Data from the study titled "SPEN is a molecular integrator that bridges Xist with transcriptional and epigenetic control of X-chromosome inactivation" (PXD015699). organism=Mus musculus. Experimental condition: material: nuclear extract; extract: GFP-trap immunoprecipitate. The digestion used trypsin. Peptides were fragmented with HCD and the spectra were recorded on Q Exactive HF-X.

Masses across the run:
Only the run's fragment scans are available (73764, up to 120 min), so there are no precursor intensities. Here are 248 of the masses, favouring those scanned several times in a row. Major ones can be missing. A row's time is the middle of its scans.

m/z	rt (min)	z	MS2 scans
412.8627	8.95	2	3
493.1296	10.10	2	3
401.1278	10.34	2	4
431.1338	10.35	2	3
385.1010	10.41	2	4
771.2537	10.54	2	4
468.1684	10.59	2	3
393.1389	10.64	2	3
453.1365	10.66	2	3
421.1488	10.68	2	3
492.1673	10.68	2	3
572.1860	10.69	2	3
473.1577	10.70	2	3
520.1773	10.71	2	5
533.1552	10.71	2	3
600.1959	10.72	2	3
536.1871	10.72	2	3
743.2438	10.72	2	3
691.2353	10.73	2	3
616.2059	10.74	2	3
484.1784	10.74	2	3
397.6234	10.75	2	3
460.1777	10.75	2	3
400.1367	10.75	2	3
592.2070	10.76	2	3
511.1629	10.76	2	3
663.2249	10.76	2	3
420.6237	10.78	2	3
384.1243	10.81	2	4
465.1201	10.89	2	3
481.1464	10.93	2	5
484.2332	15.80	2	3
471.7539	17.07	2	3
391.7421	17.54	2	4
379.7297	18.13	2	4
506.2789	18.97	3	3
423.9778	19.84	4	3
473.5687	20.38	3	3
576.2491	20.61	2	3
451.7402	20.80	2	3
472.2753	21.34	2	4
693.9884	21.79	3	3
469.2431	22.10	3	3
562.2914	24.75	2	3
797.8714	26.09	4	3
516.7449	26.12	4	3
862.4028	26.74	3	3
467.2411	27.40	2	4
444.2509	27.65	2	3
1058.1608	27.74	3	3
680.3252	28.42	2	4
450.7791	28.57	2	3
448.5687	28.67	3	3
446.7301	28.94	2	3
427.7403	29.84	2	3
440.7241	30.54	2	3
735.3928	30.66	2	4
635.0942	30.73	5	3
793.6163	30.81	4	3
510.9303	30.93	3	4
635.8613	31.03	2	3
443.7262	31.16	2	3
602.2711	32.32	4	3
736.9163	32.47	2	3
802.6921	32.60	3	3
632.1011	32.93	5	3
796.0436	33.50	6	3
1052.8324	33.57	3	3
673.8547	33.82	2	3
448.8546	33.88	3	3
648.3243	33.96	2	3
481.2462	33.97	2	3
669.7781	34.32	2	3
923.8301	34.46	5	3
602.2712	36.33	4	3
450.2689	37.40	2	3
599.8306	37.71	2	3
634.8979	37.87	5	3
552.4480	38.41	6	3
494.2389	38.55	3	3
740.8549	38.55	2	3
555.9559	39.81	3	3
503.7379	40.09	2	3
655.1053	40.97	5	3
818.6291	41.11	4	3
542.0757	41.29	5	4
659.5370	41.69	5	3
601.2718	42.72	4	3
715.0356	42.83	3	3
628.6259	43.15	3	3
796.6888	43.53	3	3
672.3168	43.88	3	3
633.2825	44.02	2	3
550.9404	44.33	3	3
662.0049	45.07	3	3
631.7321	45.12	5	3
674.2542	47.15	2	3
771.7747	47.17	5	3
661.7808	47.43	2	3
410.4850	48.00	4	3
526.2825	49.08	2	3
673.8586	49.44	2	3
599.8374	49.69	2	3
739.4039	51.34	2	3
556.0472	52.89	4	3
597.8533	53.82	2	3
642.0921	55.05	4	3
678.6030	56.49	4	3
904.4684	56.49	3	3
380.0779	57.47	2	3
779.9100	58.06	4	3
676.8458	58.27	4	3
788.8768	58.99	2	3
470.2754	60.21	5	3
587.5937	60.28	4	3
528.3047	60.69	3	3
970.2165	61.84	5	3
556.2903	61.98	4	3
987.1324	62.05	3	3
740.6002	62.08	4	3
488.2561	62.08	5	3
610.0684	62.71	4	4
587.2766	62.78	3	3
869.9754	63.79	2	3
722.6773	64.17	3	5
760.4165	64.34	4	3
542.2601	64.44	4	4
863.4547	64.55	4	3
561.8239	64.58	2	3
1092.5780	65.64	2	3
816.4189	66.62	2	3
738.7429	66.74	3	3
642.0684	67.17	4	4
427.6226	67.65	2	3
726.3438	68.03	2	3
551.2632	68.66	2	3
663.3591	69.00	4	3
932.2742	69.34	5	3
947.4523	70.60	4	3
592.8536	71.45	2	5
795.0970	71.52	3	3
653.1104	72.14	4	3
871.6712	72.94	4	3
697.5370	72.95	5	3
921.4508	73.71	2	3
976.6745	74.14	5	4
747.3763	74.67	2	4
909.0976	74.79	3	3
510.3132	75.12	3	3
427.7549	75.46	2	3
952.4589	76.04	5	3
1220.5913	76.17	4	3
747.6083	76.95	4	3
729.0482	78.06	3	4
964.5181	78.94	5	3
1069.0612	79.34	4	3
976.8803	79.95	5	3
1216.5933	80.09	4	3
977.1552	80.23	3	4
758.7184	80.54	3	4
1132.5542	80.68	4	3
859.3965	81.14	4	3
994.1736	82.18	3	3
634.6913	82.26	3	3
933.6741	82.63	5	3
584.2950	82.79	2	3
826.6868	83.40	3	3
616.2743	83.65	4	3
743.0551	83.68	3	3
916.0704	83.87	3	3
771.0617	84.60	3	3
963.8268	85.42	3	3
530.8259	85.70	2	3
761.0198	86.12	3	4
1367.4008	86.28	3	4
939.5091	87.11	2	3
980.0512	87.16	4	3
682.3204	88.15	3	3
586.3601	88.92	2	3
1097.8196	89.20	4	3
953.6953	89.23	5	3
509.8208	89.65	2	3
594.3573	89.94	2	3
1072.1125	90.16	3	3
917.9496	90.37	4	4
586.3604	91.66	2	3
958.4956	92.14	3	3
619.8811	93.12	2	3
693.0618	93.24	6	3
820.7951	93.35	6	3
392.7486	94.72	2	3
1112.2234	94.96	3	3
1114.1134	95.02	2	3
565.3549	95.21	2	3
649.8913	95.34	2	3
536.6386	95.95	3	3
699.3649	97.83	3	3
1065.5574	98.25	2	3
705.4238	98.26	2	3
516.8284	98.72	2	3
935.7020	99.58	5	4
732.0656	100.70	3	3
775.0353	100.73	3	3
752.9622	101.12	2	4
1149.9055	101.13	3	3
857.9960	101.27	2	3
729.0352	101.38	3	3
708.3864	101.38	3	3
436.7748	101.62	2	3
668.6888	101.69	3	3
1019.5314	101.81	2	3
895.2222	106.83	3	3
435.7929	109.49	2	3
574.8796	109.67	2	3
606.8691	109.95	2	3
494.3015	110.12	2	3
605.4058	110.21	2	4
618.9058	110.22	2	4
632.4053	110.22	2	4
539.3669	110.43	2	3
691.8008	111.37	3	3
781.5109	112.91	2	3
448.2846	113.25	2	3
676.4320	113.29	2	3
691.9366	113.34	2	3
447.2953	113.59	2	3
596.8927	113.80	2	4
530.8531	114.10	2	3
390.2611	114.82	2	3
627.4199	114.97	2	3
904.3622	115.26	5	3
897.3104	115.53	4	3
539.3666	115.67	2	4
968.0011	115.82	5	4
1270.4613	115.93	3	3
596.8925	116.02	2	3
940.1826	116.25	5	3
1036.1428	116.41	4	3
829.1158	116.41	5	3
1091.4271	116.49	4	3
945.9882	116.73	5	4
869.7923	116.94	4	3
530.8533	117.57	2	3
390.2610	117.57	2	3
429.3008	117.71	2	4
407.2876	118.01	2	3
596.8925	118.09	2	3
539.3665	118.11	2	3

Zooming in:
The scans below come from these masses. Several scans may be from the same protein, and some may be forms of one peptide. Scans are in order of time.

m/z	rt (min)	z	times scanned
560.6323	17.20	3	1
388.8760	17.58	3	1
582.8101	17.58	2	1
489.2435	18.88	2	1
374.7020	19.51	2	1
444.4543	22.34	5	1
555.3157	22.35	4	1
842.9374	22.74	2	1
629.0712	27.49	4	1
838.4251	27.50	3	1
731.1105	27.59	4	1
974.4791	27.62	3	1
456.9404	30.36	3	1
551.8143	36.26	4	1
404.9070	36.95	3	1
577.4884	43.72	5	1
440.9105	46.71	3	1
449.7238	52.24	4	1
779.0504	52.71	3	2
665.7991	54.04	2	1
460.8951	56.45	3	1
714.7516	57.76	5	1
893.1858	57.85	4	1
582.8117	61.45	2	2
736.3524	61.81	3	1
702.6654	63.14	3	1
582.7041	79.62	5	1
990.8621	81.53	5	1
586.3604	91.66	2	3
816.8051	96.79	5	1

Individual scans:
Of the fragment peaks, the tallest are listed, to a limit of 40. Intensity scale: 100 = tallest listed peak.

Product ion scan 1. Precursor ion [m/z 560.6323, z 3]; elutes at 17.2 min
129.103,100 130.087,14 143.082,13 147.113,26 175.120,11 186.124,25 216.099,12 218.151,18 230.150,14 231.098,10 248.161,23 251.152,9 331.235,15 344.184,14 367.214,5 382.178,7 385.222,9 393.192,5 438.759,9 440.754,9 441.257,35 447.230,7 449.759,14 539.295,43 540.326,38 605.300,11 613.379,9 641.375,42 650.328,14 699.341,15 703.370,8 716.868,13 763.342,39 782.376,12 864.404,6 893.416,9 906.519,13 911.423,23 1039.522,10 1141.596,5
Peak labels: 147.11 = y1 +K | 248.16 = y2 +T | 385.22 = y3 +H | 539.30 = y5 +PG | 782.38 = y7 +DQ | 911.42 = y8 +E | 1039.52 = y9 +K | 441.26 = b4 | 540.33 = b5 +V | 641.38 = b6 +T | 449.76 = b8^2+ +KE | 1141.60 = b10 +DQ | 716.87 = b13^2+ +PGH | 129.10 = y1-H2O | 130.09 = y1-NH3 | 230.15 = y2-H2O | 367.21 = y3-H2O | 650.33 = y6-NH3 | 893.42 = y8-H2O | 440.75 = b8-H2O^2+ | 613.38 = a6
Best candidate: RVANVTKEDQPGHTK, confident
Source protein: Zinc finger protein 592 (Znf592, Q8BHZ4)

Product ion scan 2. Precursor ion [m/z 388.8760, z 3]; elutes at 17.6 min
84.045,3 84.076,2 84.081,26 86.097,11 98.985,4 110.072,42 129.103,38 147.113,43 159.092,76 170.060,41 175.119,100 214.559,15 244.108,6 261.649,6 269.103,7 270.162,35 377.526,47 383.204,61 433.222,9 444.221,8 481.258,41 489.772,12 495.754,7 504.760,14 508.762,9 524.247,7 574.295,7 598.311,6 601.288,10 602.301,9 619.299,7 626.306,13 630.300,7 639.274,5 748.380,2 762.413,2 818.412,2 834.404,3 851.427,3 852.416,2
Peak labels: 175.12 = y1 +R | 270.16 = y4^2+ +AHR | 383.20 = y6^2+ +PE | 489.77 = y8^2+ +GR | 244.11 = b2 +WG | 626.31 = b5 +RPE | 834.40 = b7 +AH | 495.75 = b8^2+ +R | 261.65 = y4-NH3^2+ | 748.38 = y6-NH3 | 481.26 = y8-NH3^2+ | 598.31 = a5 | 84.05 = immonium E-H2O | 110.07 = immonium H | 159.09 = immonium W
Best candidate: WGRPEAHRR, confident
Source protein: Zinc finger protein 592 (Znf592, Q8BHZ4)

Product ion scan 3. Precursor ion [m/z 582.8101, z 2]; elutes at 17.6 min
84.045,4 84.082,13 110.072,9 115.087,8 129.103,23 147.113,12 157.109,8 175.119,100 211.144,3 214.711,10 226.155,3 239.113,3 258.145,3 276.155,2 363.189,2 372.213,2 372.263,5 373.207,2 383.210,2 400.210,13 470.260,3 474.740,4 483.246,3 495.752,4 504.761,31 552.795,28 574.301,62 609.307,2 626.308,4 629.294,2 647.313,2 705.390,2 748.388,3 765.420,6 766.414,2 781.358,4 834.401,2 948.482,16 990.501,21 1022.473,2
Same neutral mass as scan 2, in a different charge state and at about the same time. Shared peaks include that scan's b5, b7, b8^2+, y1 and y6^2+.
Peak labels: 175.12 = y1 +R | 765.42 = y6 | 383.21 = y6^2+ | 400.21 = b3 +WGR | 626.31 = b5 +PE | 834.40 = b7 +AH | 990.50 = b8 +R | 495.75 = b8^2+ | 157.11 = y1-H2O | 748.39 = y6-NH3 | 372.21 = a3 | 574.30 = prec-NH3^2+ | 84.05 = immonium E-H2O | 110.07 = immonium H
Best candidate: WGRPEAHRR, fairly confident
Source protein: Zinc finger protein 592 (Znf592, Q8BHZ4)

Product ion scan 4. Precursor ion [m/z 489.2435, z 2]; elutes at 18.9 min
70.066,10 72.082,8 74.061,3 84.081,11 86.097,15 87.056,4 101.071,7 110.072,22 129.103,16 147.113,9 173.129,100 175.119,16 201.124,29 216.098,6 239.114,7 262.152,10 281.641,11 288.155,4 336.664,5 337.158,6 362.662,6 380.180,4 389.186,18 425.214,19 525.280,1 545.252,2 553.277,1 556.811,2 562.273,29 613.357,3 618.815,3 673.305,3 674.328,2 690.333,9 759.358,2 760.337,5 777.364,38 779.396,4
Peak labels: 175.12 = y1 +R | 262.15 = y2 +S | 425.21 = y3 +Y | 562.27 = y4 +H | 281.64 = y4^2+ | 690.33 = y5 +Q | 777.36 = y6 +S | 389.19 = y6^2+ | 201.12 = b2 +SL | 288.16 = b3 +S | 553.28 = b5 +QH | 545.25 = y4-NH3 | 673.31 = y5-NH3 | 336.66 = y5-H2O^2+ | 337.16 = y5-NH3^2+ | 759.36 = y6-H2O | 760.34 = y6-NH3 | 380.18 = y6-H2O^2+ | 173.13 = a2 | 525.28 = a5 | 216.10 = internal SQ | 86.10 = immonium L/I | 101.07 = immonium Q | 110.07 = immonium H
Best candidate: SLSQHYSR, confident
Source protein: Zinc finger protein 592 (Znf592, Q8BHZ4)

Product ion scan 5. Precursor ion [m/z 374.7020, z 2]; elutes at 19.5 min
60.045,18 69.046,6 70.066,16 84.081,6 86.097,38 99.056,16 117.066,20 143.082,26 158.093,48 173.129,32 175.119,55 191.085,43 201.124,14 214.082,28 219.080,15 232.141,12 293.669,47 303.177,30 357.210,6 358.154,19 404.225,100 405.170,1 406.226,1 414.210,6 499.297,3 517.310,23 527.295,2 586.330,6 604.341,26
Peak labels: 175.12 = y1 +R | 232.14 = y2 +G | 303.18 = y3 +A | 404.23 = y4 +T | 517.31 = y5 +L | 604.34 = y6 +S | 158.09 = y1-NH3 | 499.30 = y5-H2O | 586.33 = y6-H2O | 293.67 = y6-H2O^2+ | 214.08 = b3-H2O | 117.07 = a2 | 173.13 = internal SL-CO | 201.12 = internal SL | 60.05 = immonium S | 86.10 = immonium L/I
Best candidate: GSSLTAGR, confident
Source protein: Zinc finger protein 592 (Znf592, Q8BHZ4)

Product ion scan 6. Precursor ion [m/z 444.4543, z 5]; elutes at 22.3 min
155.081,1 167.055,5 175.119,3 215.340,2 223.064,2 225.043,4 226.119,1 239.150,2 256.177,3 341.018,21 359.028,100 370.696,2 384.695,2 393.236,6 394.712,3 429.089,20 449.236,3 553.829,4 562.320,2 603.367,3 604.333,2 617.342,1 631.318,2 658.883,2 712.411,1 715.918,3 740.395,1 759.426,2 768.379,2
Peak labels: 175.12 = y1 +R | 553.83 = y9^2+ | 603.37 = y10^2+ +V | 715.92 = y12^2+ +PQ | 256.18 = b2 +VR | 393.24 = b3 +H | 604.33 = b6 +PGG | 394.71 = b8^2+ +PS | 658.88 = y11-NH3^2+ | 239.15 = b2-NH3
Best candidate: VRHPGGPSPQVNHLKRPVSR, fairly confident
Source protein: Zinc finger protein 592 (Znf592, Q8BHZ4)

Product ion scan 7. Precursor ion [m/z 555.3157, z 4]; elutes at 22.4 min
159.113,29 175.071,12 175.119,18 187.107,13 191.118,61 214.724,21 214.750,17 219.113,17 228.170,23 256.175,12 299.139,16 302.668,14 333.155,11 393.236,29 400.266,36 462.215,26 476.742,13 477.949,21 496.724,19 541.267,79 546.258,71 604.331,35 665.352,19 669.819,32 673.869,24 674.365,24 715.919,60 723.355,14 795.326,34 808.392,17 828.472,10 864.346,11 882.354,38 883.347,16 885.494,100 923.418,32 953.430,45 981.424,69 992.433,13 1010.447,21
The same neutral mass as scan 6, at another charge and at about the same time. Recurring here: that scan's b2, b3, b6, y1 and y12^2+.
Peak labels: 175.12 = y1 +R | 715.92 = y12^2+ | 256.18 = b2 +VR | 393.24 = b3 +H | 604.33 = b6 +PGG | 302.67 = b6^2+
Best candidate: VRHPGGPSPQVNHLKRPVSR, fairly confident
Source protein: Zinc finger protein 592 (Znf592, Q8BHZ4)

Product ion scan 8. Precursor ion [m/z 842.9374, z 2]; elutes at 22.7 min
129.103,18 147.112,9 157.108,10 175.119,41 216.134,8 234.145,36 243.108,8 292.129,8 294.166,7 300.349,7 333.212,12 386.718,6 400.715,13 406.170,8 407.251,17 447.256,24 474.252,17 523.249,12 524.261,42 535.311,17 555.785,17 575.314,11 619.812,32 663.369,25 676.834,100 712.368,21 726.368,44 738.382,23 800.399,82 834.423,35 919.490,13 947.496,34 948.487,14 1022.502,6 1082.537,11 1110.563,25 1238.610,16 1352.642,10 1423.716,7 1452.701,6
Peak labels: 147.11 = y1 +K | 234.15 = y2 +S | 333.21 = y3 +V | 447.26 = y4 +N | 575.31 = y5 +Q | 738.38 = y6 +Y | 1022.50 = y8 +HF | 294.17 = b2 +RH | 407.25 = b3 +I | 535.31 = b4 +Q | 663.37 = b5 +Q | 400.72 = b6^2+ +H | 947.50 = b7 +F | 474.25 = b7^2+ | 1110.56 = b8 +Y | 555.79 = b8^2+ | 1238.61 = b9 +Q | 619.81 = b9^2+ | 1352.64 = b10 +N | 676.83 = b10^2+ | 726.37 = b11^2+ +V | 129.10 = y1-H2O | 216.13 = y2-H2O | 834.42 = prec-NH3^2+ | 243.11 = internal QN | 292.13 = internal YQ | 406.17 = internal YQN
Best candidate: RHIQQHFYQNVSK, confident
Source protein: Zinc finger protein 592 (Znf592, Q8BHZ4)

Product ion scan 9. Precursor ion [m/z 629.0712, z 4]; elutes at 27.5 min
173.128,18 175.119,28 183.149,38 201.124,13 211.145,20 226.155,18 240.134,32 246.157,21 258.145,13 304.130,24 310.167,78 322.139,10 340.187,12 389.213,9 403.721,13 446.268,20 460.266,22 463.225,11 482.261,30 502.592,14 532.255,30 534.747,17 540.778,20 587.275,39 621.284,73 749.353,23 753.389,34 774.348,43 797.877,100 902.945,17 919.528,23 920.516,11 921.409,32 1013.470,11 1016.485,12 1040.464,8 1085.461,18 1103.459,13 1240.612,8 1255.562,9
Peak labels: 389.21 = y4 | 1040.46 = y9 | 1255.56 = y11 +SQ | 749.35 = y13^2+ +LE | 797.88 = y14^2+ +P | 532.26 = y14^3+ | 902.95 = y16^2+ +PL | 258.15 = b2 +KE | 403.72 = b7^2+ | 919.53 = b8 +L | 460.27 = b8^2+ | 240.13 = b2-H2O | 340.19 = internal EPL
Best candidate: KEPKPEPLPLESQQEHEQGGQK, fairly confident
Source protein: Zinc finger protein 592 (Znf592, Q8BHZ4)

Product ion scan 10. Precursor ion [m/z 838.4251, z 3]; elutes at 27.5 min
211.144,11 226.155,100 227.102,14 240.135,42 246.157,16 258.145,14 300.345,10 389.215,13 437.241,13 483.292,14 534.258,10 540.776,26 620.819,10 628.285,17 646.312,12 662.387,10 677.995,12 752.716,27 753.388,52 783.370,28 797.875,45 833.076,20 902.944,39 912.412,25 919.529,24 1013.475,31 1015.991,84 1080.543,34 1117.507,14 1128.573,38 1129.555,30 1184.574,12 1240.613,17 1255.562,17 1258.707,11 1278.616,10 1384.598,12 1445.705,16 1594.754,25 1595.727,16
The same neutral mass as scan 9, at another charge and at about the same time. Shared peaks include scan 9's b2, b8, y4, y11, y14^2+ and y16^2+.
Peak labels: 389.22 = y4 | 646.31 = y6 +EQ | 783.37 = y7 +H | 912.41 = y8 +E | 1255.56 = y11 +SQQ | 628.29 = y11^2+ | 1384.60 = y12 +E | 1594.75 = y14 +PL | 797.88 = y14^2+ | 902.94 = y16^2+ +PL | 1015.99 = y18^2+ +PE | 1128.57 = y20^2+ +PK | 752.72 = y20^3+ | 258.15 = b2 +KE | 483.29 = b4 +PK | 919.53 = b8 | 1258.71 = b11 +PLE | 1184.57 = y21-NH3^2+ | 240.14 = b2-H2O | 211.14 = internal PL | 226.16 = internal PK | 227.10 = internal EP | 437.24 = internal PEPL | 662.39 = internal PKPEPL
Best candidate: KEPKPEPLPLESQQEHEQGGQK, fairly confident
Source protein: Zinc finger protein 592 (Znf592, Q8BHZ4)

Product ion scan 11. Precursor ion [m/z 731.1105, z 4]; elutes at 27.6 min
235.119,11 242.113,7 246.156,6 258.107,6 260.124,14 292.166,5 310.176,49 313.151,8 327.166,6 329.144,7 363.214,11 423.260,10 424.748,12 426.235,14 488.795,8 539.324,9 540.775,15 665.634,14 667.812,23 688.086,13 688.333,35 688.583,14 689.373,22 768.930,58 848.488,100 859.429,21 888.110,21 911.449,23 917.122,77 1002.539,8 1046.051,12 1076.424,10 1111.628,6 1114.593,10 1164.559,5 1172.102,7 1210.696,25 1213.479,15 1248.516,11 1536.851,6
Peak labels: 310.18 = y2 +YK | 423.26 = y3 +I | 848.49 = y7 | 424.75 = y7^2+ | 488.80 = y8^2+ +K | 1210.70 = y10 +PH | 1536.85 = y13 +PTQ | 768.93 = y13^2+ | 1002.54 = y17^2+ | 1046.05 = y18^2+ +S | 1114.59 = y19^2+ +H | 1172.10 = y20^2+ +D | 888.11 = y23^3+ +STM | 917.12 = y24^3+ +S | 688.09 = y24^4+ | 260.12 = b3 +TAS | 1248.52 = b12 | 292.17 = y2-H2O | 242.11 = b3-H2O | 329.14 = b4-H2O | 235.12 = internal HP | 313.15 = internal PSQ | 327.17 = internal PTQ | 363.21 = internal PHK | 426.24 = internal PSQL | 689.37 = internal PTQPHK | 688.33 = y24^4+ M+1 | 688.58 = y24^4+ M+2
Best candidate: TASSTMDHSTTQHPTQPHKPSQLIYK, confident
Source protein: Zinc finger protein 592 (Znf592, Q8BHZ4)

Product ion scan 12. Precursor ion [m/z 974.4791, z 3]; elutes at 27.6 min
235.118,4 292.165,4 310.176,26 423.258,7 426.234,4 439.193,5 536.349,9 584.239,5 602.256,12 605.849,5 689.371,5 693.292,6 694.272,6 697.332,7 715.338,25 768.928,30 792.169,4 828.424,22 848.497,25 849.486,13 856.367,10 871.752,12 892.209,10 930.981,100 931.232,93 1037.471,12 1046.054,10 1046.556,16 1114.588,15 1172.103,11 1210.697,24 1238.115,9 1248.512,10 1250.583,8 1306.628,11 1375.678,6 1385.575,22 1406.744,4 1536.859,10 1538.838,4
Same neutral mass as scan 11, in a different charge state and at about the same time. Recurring here: that scan's y3, y7, y10, y13, y13^2+, y18^2+, y19^2+ and y20^2+.
Peak labels: 310.18 = y2 +YK | 423.26 = y3 +I | 536.35 = y4 +L | 848.50 = y7 +PSQ | 1210.70 = y10 +PHK | 605.85 = y10^2+ | 1536.86 = y13 +PTQ | 768.93 = y13^2+ | 1046.05 = y18^2+ | 1114.59 = y19^2+ +H | 1172.10 = y20^2+ +D | 694.27 = b7 | 1248.51 = b12 | 1385.58 = b13 +H | 693.29 = b13^2+ | 856.37 = b16^2+ +PTQ | 1037.47 = b19^2+ +PHK | 1306.63 = b24^2+ | 292.17 = y2-H2O | 426.23 = internal PSQL | 689.37 = internal PTQPHK | 1046.56 = y18^2+ M+1
Best candidate: TASSTMDHSTTQHPTQPHKPSQLIYK, fairly confident
Source protein: Zinc finger protein 592 (Znf592, Q8BHZ4)

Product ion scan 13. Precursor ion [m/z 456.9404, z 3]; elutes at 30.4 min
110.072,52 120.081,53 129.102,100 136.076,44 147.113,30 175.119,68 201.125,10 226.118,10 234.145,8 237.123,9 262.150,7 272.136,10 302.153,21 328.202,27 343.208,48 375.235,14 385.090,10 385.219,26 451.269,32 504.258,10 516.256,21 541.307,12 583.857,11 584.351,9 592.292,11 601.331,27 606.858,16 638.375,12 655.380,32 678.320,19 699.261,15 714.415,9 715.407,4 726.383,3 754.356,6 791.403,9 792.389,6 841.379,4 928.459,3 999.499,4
Peak labels: 175.12 = y1 +R | 375.24 = y3 +SL | 601.33 = y5 +PE | 714.42 = y6 +I | 606.86 = y11^2+ | 328.20 = b6^2+ | 541.31 = b10^2+ | 638.38 = b6-NH3 | 451.27 = prec-NH3^3+
Best candidate: RAITGRIPESLR, confident
Source protein: C-terminal-binding protein 2 (Ctbp2, P56546)
Looks chimeric with: SPSPAHLYGDPAR/3 at m/z 456.56, with 343.21 = y3 | 678.32 = y6 | 791.40 = y7 | 928.46 = y8 | 999.50 = y9

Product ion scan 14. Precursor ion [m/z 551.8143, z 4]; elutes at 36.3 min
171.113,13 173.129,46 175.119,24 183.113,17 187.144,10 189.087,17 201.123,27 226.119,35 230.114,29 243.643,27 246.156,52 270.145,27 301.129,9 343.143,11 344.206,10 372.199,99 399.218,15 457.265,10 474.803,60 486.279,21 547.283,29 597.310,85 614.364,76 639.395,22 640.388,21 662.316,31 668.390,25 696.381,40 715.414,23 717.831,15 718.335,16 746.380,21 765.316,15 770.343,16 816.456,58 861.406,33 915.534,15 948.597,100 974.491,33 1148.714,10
Peak labels: 639.40 = y5 | 948.60 = y8 +PLV | 474.80 = y8^2+ | 1148.71 = y10 +TV | 640.39 = y11^2+ +M | 372.20 = b3 +RSQ | 597.31 = b5 +PQ | 696.38 = b6 +V | 399.22 = b7^2+ +T | 344.21 = a3
Best candidate: RSQPQVTQMTVPLVHQVKK, fairly confident
Source protein: Zinc finger protein 592 (Znf592, Q8BHZ4)

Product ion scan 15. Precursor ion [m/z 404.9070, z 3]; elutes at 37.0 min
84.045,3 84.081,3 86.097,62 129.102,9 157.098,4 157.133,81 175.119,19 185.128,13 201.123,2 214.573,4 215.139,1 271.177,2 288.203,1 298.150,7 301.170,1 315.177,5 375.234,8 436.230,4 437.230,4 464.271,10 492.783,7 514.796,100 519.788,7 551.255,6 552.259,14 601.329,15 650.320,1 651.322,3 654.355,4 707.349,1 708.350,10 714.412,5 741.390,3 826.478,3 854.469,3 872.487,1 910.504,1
Relative to scan 13, this peptide measures about 156.10 Da lighter. Shared peaks include scan 13's y1, y3, y5 and y6.
Peak labels: 175.12 = y1 +R | 288.20 = y2 +L | 375.23 = y3 +S | 601.33 = y5 +PE | 301.17 = y5^2+ | 714.41 = y6 +I | 464.27 = y8^2+ +GR | 514.80 = y9^2+ +T | 185.13 = b2 +AI | 271.18 = y2-NH3 | 910.50 = y8-NH3 | 157.13 = a2 | 201.12 = internal SL | 215.14 = internal IT | 315.18 = internal TGR | 84.05 = immonium E-H2O | 86.10 = immonium L/I
Best candidate: AITGRIPESLR, confident
Source protein: C-terminal-binding protein 2 (Ctbp2, P56546)

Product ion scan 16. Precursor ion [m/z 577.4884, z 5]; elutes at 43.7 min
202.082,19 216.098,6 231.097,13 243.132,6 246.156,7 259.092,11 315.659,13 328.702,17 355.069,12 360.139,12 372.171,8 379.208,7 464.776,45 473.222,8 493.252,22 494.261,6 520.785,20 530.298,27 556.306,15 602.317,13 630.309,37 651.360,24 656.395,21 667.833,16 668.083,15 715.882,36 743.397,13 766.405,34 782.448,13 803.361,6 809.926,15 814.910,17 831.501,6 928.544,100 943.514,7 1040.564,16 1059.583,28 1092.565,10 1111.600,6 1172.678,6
Peak labels: 379.21 = y3 +GFR | 493.25 = y4 +N | 630.31 = y5 +H | 315.66 = y5^2+ | 743.40 = y6 +L | 943.51 = y8 +SL | 1040.56 = y9 +P | 520.79 = y9^2+ | 1111.60 = y10 +A | 556.31 = y10^2+ | 602.32 = y16^3+ | 216.10 = b2 +NT | 803.36 = b7
Best candidate: NTSRQESFEAEKDHIAPSLLHNGFR, fairly confident
Source protein: Zinc finger protein 592 (Znf592, Q8BHZ4)

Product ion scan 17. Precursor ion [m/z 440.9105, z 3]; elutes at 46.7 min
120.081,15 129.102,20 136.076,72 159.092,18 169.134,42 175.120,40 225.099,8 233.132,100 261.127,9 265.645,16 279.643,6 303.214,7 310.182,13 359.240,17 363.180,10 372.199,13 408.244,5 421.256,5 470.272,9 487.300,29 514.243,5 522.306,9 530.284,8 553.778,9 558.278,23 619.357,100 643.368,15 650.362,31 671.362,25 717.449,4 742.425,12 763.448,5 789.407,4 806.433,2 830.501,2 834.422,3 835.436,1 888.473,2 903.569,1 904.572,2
Peak labels: 175.12 = y1 +R | 359.24 = y3 +AL | 487.30 = y4 +Q | 650.36 = y5 +Y | 763.45 = y6 +L | 372.20 = b3 +RNT | 558.28 = b4 +W | 279.64 = b4^2+ | 671.36 = b5 +L | 834.42 = b6 +Y | 470.27 = y4-NH3 | 530.28 = a4 | 643.37 = a5 | 806.43 = a6 | 136.08 = immonium Y | 159.09 = immonium W
Best candidate: RNTWLYQALR, confident
Source protein: C-terminal-binding protein 2 (Ctbp2, P56546)

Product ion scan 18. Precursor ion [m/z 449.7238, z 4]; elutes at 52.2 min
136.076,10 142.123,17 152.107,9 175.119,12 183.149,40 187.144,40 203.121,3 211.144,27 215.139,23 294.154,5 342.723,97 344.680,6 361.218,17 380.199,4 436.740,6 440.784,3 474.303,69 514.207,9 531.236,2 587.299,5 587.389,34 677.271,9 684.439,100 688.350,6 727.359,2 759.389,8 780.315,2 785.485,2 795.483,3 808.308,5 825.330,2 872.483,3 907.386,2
Peak labels: 175.12 = y1 +R | 587.30 = y4 +HFQ | 294.15 = y4^2+ | 688.35 = y5 +T | 344.68 = y5^2+ | 759.39 = y6 +A | 380.20 = y6^2+ | 872.48 = y7 +L | 436.74 = y7^2+ | 531.24 = b4 | 825.33 = b6 +YM | 514.21 = b4-NH3 | 677.27 = b5-NH3 | 808.31 = b6-NH3 | 907.39 = b7-NH3 | 136.08 = immonium Y
Best candidate: QMRDYMVLATHFQR, confident
Source protein: Zinc finger protein 592 (Znf592, Q8BHZ4)
Looks chimeric with: LTPLLSVR/2 at m/z 449.79, with 215.14 = b2 | 361.22 = y3 | 474.30 = y4 | 587.39 = y5 | 684.44 = y6 | 785.49 = y7

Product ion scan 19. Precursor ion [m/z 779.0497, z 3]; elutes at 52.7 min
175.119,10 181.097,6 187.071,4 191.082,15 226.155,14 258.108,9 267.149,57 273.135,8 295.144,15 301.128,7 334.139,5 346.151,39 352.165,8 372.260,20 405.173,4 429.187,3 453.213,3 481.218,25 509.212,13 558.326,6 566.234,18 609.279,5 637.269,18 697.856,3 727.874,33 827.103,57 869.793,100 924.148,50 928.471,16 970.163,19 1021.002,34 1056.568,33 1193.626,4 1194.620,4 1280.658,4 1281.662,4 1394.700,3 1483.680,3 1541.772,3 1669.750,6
Peak labels: 372.26 = y3 +PKK | 558.33 = y5 +GE | 1056.57 = y10 | 1193.63 = y11 +H | 1280.66 = y12 +S | 1394.70 = y13 +N | 697.86 = y13^2+ | 1541.77 = y14 +F | 1021.00 = y19^2+ | 295.14 = b2 +FF | 352.17 = b3 +G | 267.15 = a2 | 258.11 = internal GEA | 334.14 = internal FGE | 405.17 = internal FGEA | 1194.62 = y11 M+1 | 1281.66 = y12 M+1
Best candidate: FFGEALEFNSHPSNSIGEPKK, fairly confident
Source protein: Zinc finger protein 592 (Znf592, Q8BHZ4)

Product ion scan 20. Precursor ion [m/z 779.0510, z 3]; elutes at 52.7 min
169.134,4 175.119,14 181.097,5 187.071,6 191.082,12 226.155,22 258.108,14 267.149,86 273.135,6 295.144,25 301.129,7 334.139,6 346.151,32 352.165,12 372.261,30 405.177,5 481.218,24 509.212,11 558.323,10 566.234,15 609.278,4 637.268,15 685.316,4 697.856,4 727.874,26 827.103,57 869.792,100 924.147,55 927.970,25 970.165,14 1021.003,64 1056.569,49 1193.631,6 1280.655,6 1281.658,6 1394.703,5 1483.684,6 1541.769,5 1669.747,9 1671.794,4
The same precursor as scan 19 and at about the same time. Recurring here: scan 19's y5, y10, y11, y12, y13, y13^2+, y14 and y19^2+.
Peak labels: 372.26 = y3 +PKK | 558.32 = y5 +GE | 1056.57 = y10 | 1193.63 = y11 +H | 1280.66 = y12 +S | 1394.70 = y13 +N | 697.86 = y13^2+ | 1541.77 = y14 +F | 927.97 = y17^2+ +ALE | 1021.00 = y19^2+ +GE | 295.14 = b2 +FF | 352.17 = b3 +G | 267.15 = a2 | 187.07 = internal GE | 226.16 = internal PK | 258.11 = internal GEA | 334.14 = internal FGE | 405.18 = internal FGEA | 1281.66 = y12 M+1
Best candidate: FFGEALEFNSHPSNSIGEPKK, confident
Source protein: Zinc finger protein 592 (Znf592, Q8BHZ4)

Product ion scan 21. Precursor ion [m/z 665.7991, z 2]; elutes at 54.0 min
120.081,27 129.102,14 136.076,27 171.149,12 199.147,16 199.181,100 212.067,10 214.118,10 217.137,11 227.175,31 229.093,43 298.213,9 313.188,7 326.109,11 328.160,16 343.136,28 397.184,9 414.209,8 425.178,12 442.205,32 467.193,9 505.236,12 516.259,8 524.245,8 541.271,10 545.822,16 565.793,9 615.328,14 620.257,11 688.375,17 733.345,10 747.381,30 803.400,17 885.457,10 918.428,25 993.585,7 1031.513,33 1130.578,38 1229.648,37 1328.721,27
Peak labels: 505.24 = y5 | 620.26 = y6 +N[+0.9840] | 733.35 = y7 +I | 120.08 = immonium F
Best candidate: FDSTFIN[+0.9840]GDSAR, leaning
Source protein: Zinc finger protein 592 (Znf592, Q8BHZ4), if the peptide is right

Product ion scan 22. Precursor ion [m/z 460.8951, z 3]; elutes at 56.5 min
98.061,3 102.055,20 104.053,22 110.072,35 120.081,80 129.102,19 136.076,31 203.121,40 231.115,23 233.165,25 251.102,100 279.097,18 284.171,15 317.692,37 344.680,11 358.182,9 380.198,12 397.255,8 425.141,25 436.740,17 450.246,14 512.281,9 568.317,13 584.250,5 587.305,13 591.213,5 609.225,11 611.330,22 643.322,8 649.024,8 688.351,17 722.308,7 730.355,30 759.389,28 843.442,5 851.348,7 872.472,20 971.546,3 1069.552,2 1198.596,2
Compared with scan 18, the neutral mass is about 415.20 Da lighter. Shared peaks include that scan's y4, y5, y5^2+, y6, y6^2+, y7 and y7^2+.
Peak labels: 450.25 = y3 +FQR | 587.31 = y4 +H | 688.35 = y5 +T | 344.68 = y5^2+ | 759.39 = y6 +A | 380.20 = y6^2+ | 872.47 = y7 +L | 436.74 = y7^2+ | 971.55 = y8 +V | 279.10 = b2 +DY | 251.10 = a2 | 203.12 = internal MV-CO | 231.12 = internal MV | 104.05 = immonium M | 110.07 = immonium H | 120.08 = immonium F | 136.08 = immonium Y
Best candidate: DYMVLATHFQR, confident
Source protein: Zinc finger protein 592 (Znf592, Q8BHZ4)

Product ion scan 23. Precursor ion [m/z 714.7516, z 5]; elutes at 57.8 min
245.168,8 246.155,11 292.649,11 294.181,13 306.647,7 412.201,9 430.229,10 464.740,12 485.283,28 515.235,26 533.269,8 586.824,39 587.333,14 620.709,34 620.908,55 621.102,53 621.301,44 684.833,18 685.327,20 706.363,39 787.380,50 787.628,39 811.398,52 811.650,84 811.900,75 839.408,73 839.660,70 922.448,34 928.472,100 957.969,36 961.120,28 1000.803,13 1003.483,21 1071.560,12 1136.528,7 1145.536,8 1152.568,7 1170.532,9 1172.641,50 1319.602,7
Peak labels: 430.23 = y4 | 928.47 = y9 | 464.74 = y9^2+ | 533.27 = y10^2+ +H | 1152.57 = y11 +S | 1003.48 = y27^3+ | 922.45 = b16^2+ | 957.97 = b17^2+ +A
Best candidate: VVEPHKDLDSSRFFGEALEFNSHPSNSIGEPK, tentative
Source protein: Zinc finger protein 592 (Znf592, Q8BHZ4), if the peptide is right

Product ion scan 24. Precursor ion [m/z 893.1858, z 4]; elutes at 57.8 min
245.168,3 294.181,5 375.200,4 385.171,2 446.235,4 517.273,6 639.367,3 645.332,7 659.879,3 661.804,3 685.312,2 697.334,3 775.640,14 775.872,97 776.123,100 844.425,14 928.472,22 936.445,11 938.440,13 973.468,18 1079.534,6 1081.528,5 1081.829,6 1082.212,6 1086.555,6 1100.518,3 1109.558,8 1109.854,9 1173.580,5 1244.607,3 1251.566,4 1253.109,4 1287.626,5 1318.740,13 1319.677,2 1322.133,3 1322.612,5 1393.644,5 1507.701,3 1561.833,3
Peak labels: 928.47 = y9 | 1081.53 = y29^3+ | 517.27 = b9^2+ | 1253.11 = b22^2+ | 1173.58 = y21-NH3^2+ | 1244.61 = b22-NH3^2+
Best candidate: VVEPHKDLDSSRFFGEALEFNSHPSNSIGEPK, tentative
Source protein: Zinc finger protein 592 (Znf592, Q8BHZ4), if the peptide is right
Looks chimeric with: MAEIGEHVAPSEAANSLEQAQAAAER/3 at m/z 894.09, with 375.20 = y3 | 446.24 = y4 | 645.33 = y6 | 844.43 = y8 | 938.44 = b9 | 973.47 = y9 | 1086.56 = y10 | 1251.57 = b12 | 1287.63 = y12 | 1322.61 = b13 | 1393.64 = b14

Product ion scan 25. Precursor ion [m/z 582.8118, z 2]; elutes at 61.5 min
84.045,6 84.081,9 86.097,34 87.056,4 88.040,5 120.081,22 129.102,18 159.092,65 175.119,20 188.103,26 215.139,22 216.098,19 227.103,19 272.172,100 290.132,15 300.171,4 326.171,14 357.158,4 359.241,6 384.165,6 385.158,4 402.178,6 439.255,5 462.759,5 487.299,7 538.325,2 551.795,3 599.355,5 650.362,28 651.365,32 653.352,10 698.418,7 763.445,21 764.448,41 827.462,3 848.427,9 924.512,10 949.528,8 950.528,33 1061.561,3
Against scan 17, the neutral mass is about 156.10 Da lighter. Recurring here: scan 17's y1, y3, y4, y5 and y6. Moved by the same mass: that scan's b3 to 216.10 (b2 here), b4 to 402.18 (b3 here).
Peak labels: 175.12 = y1 +R | 359.24 = y3 +AL | 487.30 = y4 +Q | 650.36 = y5 +Y | 763.45 = y6 +L | 949.53 = y7 +W | 216.10 = b2 +NT | 402.18 = b3 +W | 384.17 = b3-H2O | 87.06 = a1 | 188.10 = a2 | 84.05 = immonium Q-NH3 | 86.10 = immonium L/I | 159.09 = immonium W
Best candidate: NTWLYQALR, confident
Source protein: C-terminal-binding protein 2 (Ctbp2, P56546)

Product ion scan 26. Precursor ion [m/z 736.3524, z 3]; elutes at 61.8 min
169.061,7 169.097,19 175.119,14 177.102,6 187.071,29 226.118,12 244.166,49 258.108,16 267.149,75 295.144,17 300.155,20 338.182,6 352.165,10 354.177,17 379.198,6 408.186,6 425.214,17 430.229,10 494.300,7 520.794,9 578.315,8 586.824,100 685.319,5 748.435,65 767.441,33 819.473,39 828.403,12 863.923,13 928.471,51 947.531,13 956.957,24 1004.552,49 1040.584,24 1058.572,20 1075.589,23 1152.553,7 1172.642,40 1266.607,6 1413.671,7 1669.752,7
Relative to scan 19, this peptide measures about 128.09 Da lighter. Shared peaks include scan 19's b2 and b3. Moved by the same mass: that scan's y3 to 244.17 (y2 here), y5 to 430.23 (y4 here), y10 to 928.47 (y9 here), y12 to 1152.55 (y11 here), y13 to 1266.61 (y12 here).
Peak labels: 244.17 = y2 +PK | 430.23 = y4 +GE | 928.47 = y9 | 1152.55 = y11 +SH | 1266.61 = y12 +N | 1413.67 = y13 +F | 828.40 = y15^2+ +LE | 863.92 = y16^2+ +A | 956.96 = y18^2+ +GE | 295.14 = b2 +FF | 352.17 = b3 +G | 267.15 = a2 | 258.11 = internal GEA
Best candidate: FFGEALEFNSHPSNSIGEPK, confident
Source protein: Zinc finger protein 592 (Znf592, Q8BHZ4)
Looks chimeric with: EGLPAGQAPSLLYR/2 at m/z 736.40, with 175.12 = y1 | 187.07 = b2 | 300.16 = b3 | 338.18 = y2 | 748.44 = y6 | 819.47 = y7 | 947.53 = y8 | 1004.55 = y9 | 1075.59 = y10 | 1172.64 = y11

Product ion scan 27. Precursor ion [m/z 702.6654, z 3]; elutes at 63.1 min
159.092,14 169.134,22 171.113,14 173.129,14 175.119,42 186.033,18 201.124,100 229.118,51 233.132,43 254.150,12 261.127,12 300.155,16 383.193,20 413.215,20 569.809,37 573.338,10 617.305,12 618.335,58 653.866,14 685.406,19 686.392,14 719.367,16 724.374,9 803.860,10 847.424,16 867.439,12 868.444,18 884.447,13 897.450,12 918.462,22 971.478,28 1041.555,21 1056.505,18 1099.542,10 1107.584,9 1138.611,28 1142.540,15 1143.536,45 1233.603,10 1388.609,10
Peak labels: 413.22 = y3 +HEK | 884.45 = y7 | 971.48 = y8 +S | 1099.54 = y9 +Q | 1388.61 = y12 +CDA | 803.86 = y14^2+ +AF | 229.12 = b2 +DL | 300.16 = b3 +A | 383.19 = b4-H2O | 201.12 = a2
Best candidate: DLATVAFCDAQSTQEIHEK, fairly confident
Source protein: C-terminal-binding protein 2 (Ctbp2, P56546)
Looks chimeric with: GISDLAQHYLMR/2 at m/z 702.36, with 171.11 = b2 | 175.12 = y1 | 719.37 = y5 | 847.42 = y6 | 918.46 = y7 | 1233.60 = y10

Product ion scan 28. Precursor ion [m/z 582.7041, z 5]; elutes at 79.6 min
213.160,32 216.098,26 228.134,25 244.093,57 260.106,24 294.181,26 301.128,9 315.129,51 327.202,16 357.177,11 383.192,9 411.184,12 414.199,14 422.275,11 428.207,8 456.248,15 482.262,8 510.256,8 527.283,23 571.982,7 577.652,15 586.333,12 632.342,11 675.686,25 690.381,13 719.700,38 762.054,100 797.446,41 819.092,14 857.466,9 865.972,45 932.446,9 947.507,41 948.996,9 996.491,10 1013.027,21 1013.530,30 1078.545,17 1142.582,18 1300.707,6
Peak labels: 294.18 = y2 +FK | 422.28 = y3 +K | 690.38 = y11^2+ | 797.45 = y13^2+ +TI | 865.97 = y14^2+ +H | 577.65 = y14^3+ | 947.51 = y15^2+ +Y | 1013.03 = y16^2+ +M | 675.69 = y16^3+ | 1078.55 = y17^2+ +M | 1142.58 = y19^2+ +GA | 762.05 = y19^3+ | 213.16 = b2 +VL | 327.20 = b3 +N | 456.25 = b4 +E | 527.28 = b5 +A | 857.47 = y14-NH3^2+ | 510.26 = b5-NH3 | 216.10 = internal NE-CO | 228.13 = internal LN | 244.09 = internal NE | 260.11 = internal GAM | 301.13 = internal YH | 315.13 = internal NEA | 357.18 = internal LNE | 414.20 = internal NEAV | 1013.53 = y16^2+ M+1
Best candidate: VLNEAVGAMMYHTITLTREDLEKFK, confident
Source protein: C-terminal-binding protein 2 (Ctbp2, P56546)

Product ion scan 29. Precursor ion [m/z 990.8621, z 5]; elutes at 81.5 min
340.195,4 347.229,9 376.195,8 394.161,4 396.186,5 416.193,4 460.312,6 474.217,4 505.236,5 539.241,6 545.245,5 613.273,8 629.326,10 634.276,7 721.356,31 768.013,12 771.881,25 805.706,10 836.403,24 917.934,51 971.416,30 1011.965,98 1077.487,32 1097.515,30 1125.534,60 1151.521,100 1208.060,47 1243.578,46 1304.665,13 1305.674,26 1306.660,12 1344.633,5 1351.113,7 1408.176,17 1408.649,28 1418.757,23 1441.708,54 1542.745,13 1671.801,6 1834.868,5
Peak labels: none made
Best candidate: unassigned

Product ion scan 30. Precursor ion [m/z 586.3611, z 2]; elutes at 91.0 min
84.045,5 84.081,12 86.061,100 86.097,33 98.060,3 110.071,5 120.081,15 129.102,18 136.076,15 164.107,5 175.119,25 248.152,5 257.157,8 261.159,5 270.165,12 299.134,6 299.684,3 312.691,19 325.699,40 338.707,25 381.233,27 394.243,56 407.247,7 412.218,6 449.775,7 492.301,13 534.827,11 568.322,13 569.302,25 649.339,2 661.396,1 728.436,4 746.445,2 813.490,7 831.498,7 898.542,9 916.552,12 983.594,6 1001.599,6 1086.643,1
Peak labels: none made
Best candidate: unassigned

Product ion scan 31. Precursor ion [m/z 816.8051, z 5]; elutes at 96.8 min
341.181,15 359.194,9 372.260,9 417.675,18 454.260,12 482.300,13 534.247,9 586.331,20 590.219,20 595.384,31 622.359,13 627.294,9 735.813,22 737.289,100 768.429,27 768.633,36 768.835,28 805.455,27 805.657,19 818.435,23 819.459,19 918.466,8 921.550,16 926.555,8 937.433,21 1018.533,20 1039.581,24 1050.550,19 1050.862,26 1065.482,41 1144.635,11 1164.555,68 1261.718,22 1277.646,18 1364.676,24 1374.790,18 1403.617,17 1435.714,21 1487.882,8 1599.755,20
Peak labels: 534.25 = y4 | 1403.62 = y11 | 1599.76 = y13 +PV | 1050.55 = y29^3+ | 590.22 = b5 | 737.29 = b6 +F | 417.68 = b7^2+ +P | 1277.65 = b35^3+
Best candidate: HSDSYFPPPPGTVGGPVLEALSKFPVPELHMFDHFCK, tentative
Source protein: Zinc finger protein 592 (Znf592, Q8BHZ4), if the peptide is right

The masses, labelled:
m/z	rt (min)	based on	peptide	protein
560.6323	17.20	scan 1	RVANVTKEDQPGHTK	Znf592
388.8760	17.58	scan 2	WGRPEAHRR	Znf592
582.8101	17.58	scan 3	WGRPEAHRR	Znf592
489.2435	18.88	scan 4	SLSQHYSR	Znf592
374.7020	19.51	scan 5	GSSLTAGR	Znf592
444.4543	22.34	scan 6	VRHPGGPSPQVNHLKRPVSR	Znf592
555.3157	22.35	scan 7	VRHPGGPSPQVNHLKRPVSR	Znf592
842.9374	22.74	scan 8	RHIQQHFYQNVSK	Znf592
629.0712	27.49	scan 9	KEPKPEPLPLESQQEHEQGGQK	Znf592
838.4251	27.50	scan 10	KEPKPEPLPLESQQEHEQGGQK	Znf592
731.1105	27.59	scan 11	TASSTMDHSTTQHPTQPHKPSQLIYK	Znf592
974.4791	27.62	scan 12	TASSTMDHSTTQHPTQPHKPSQLIYK	Znf592
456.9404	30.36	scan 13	RAITGRIPESLR	Ctbp2
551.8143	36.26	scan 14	RSQPQVTQMTVPLVHQVKK	Znf592
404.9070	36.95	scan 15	AITGRIPESLR	Ctbp2
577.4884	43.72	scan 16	NTSRQESFEAEKDHIAPSLLHNGFR	Znf592
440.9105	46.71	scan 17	RNTWLYQALR	Ctbp2
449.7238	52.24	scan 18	QMRDYMVLATHFQR	Znf592
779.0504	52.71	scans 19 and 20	FFGEALEFNSHPSNSIGEPKK	Znf592
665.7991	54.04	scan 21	FDSTFIN[+0.9840]GDSAR (uncertain)	Znf592, if the peptide is right
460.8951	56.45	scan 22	DYMVLATHFQR	Znf592
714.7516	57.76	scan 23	VVEPHKDLDSSRFFGEALEFNSHPSNSIGEPK (uncertain)	Znf592, if the peptide is right
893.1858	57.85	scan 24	VVEPHKDLDSSRFFGEALEFNSHPSNSIGEPK (uncertain)	Znf592, if the peptide is right
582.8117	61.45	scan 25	NTWLYQALR	Ctbp2
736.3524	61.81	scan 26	FFGEALEFNSHPSNSIGEPK	Znf592
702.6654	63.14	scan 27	DLATVAFCDAQSTQEIHEK	Ctbp2
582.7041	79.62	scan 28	VLNEAVGAMMYHTITLTREDLEKFK	Ctbp2
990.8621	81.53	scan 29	unassigned	-
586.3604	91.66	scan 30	unassigned	-
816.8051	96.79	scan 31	HSDSYFPPPPGTVGGPVLEALSKFPVPELHMFDHFCK (uncertain)	Znf592, if the peptide is right

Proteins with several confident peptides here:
- Scans 1, 2, 3, 4, 5, 6, 7, 8, 9, 10, 11, 12, 14, 16, 18, 19, 20, 22 and 26: 14 peptides of Zinc finger protein 592 (Znf592, Q8BHZ4). These scans cover residues 72-96, 201-222, 235-255, 293-307, 528-546, 601-608, 719-732, 838-863, 874-886, 955-971 and 1082-1101 of its 1262 residues. Scans 21, 23, 24 and 31 may belong here too.
- Scans 13, 15, 17, 25, 27 and 28: 6 peptides of C-terminal-binding protein 2 (Ctbp2, P56546). These scans cover residues 53-96, 148-157 and 343-354 of its 445 residues.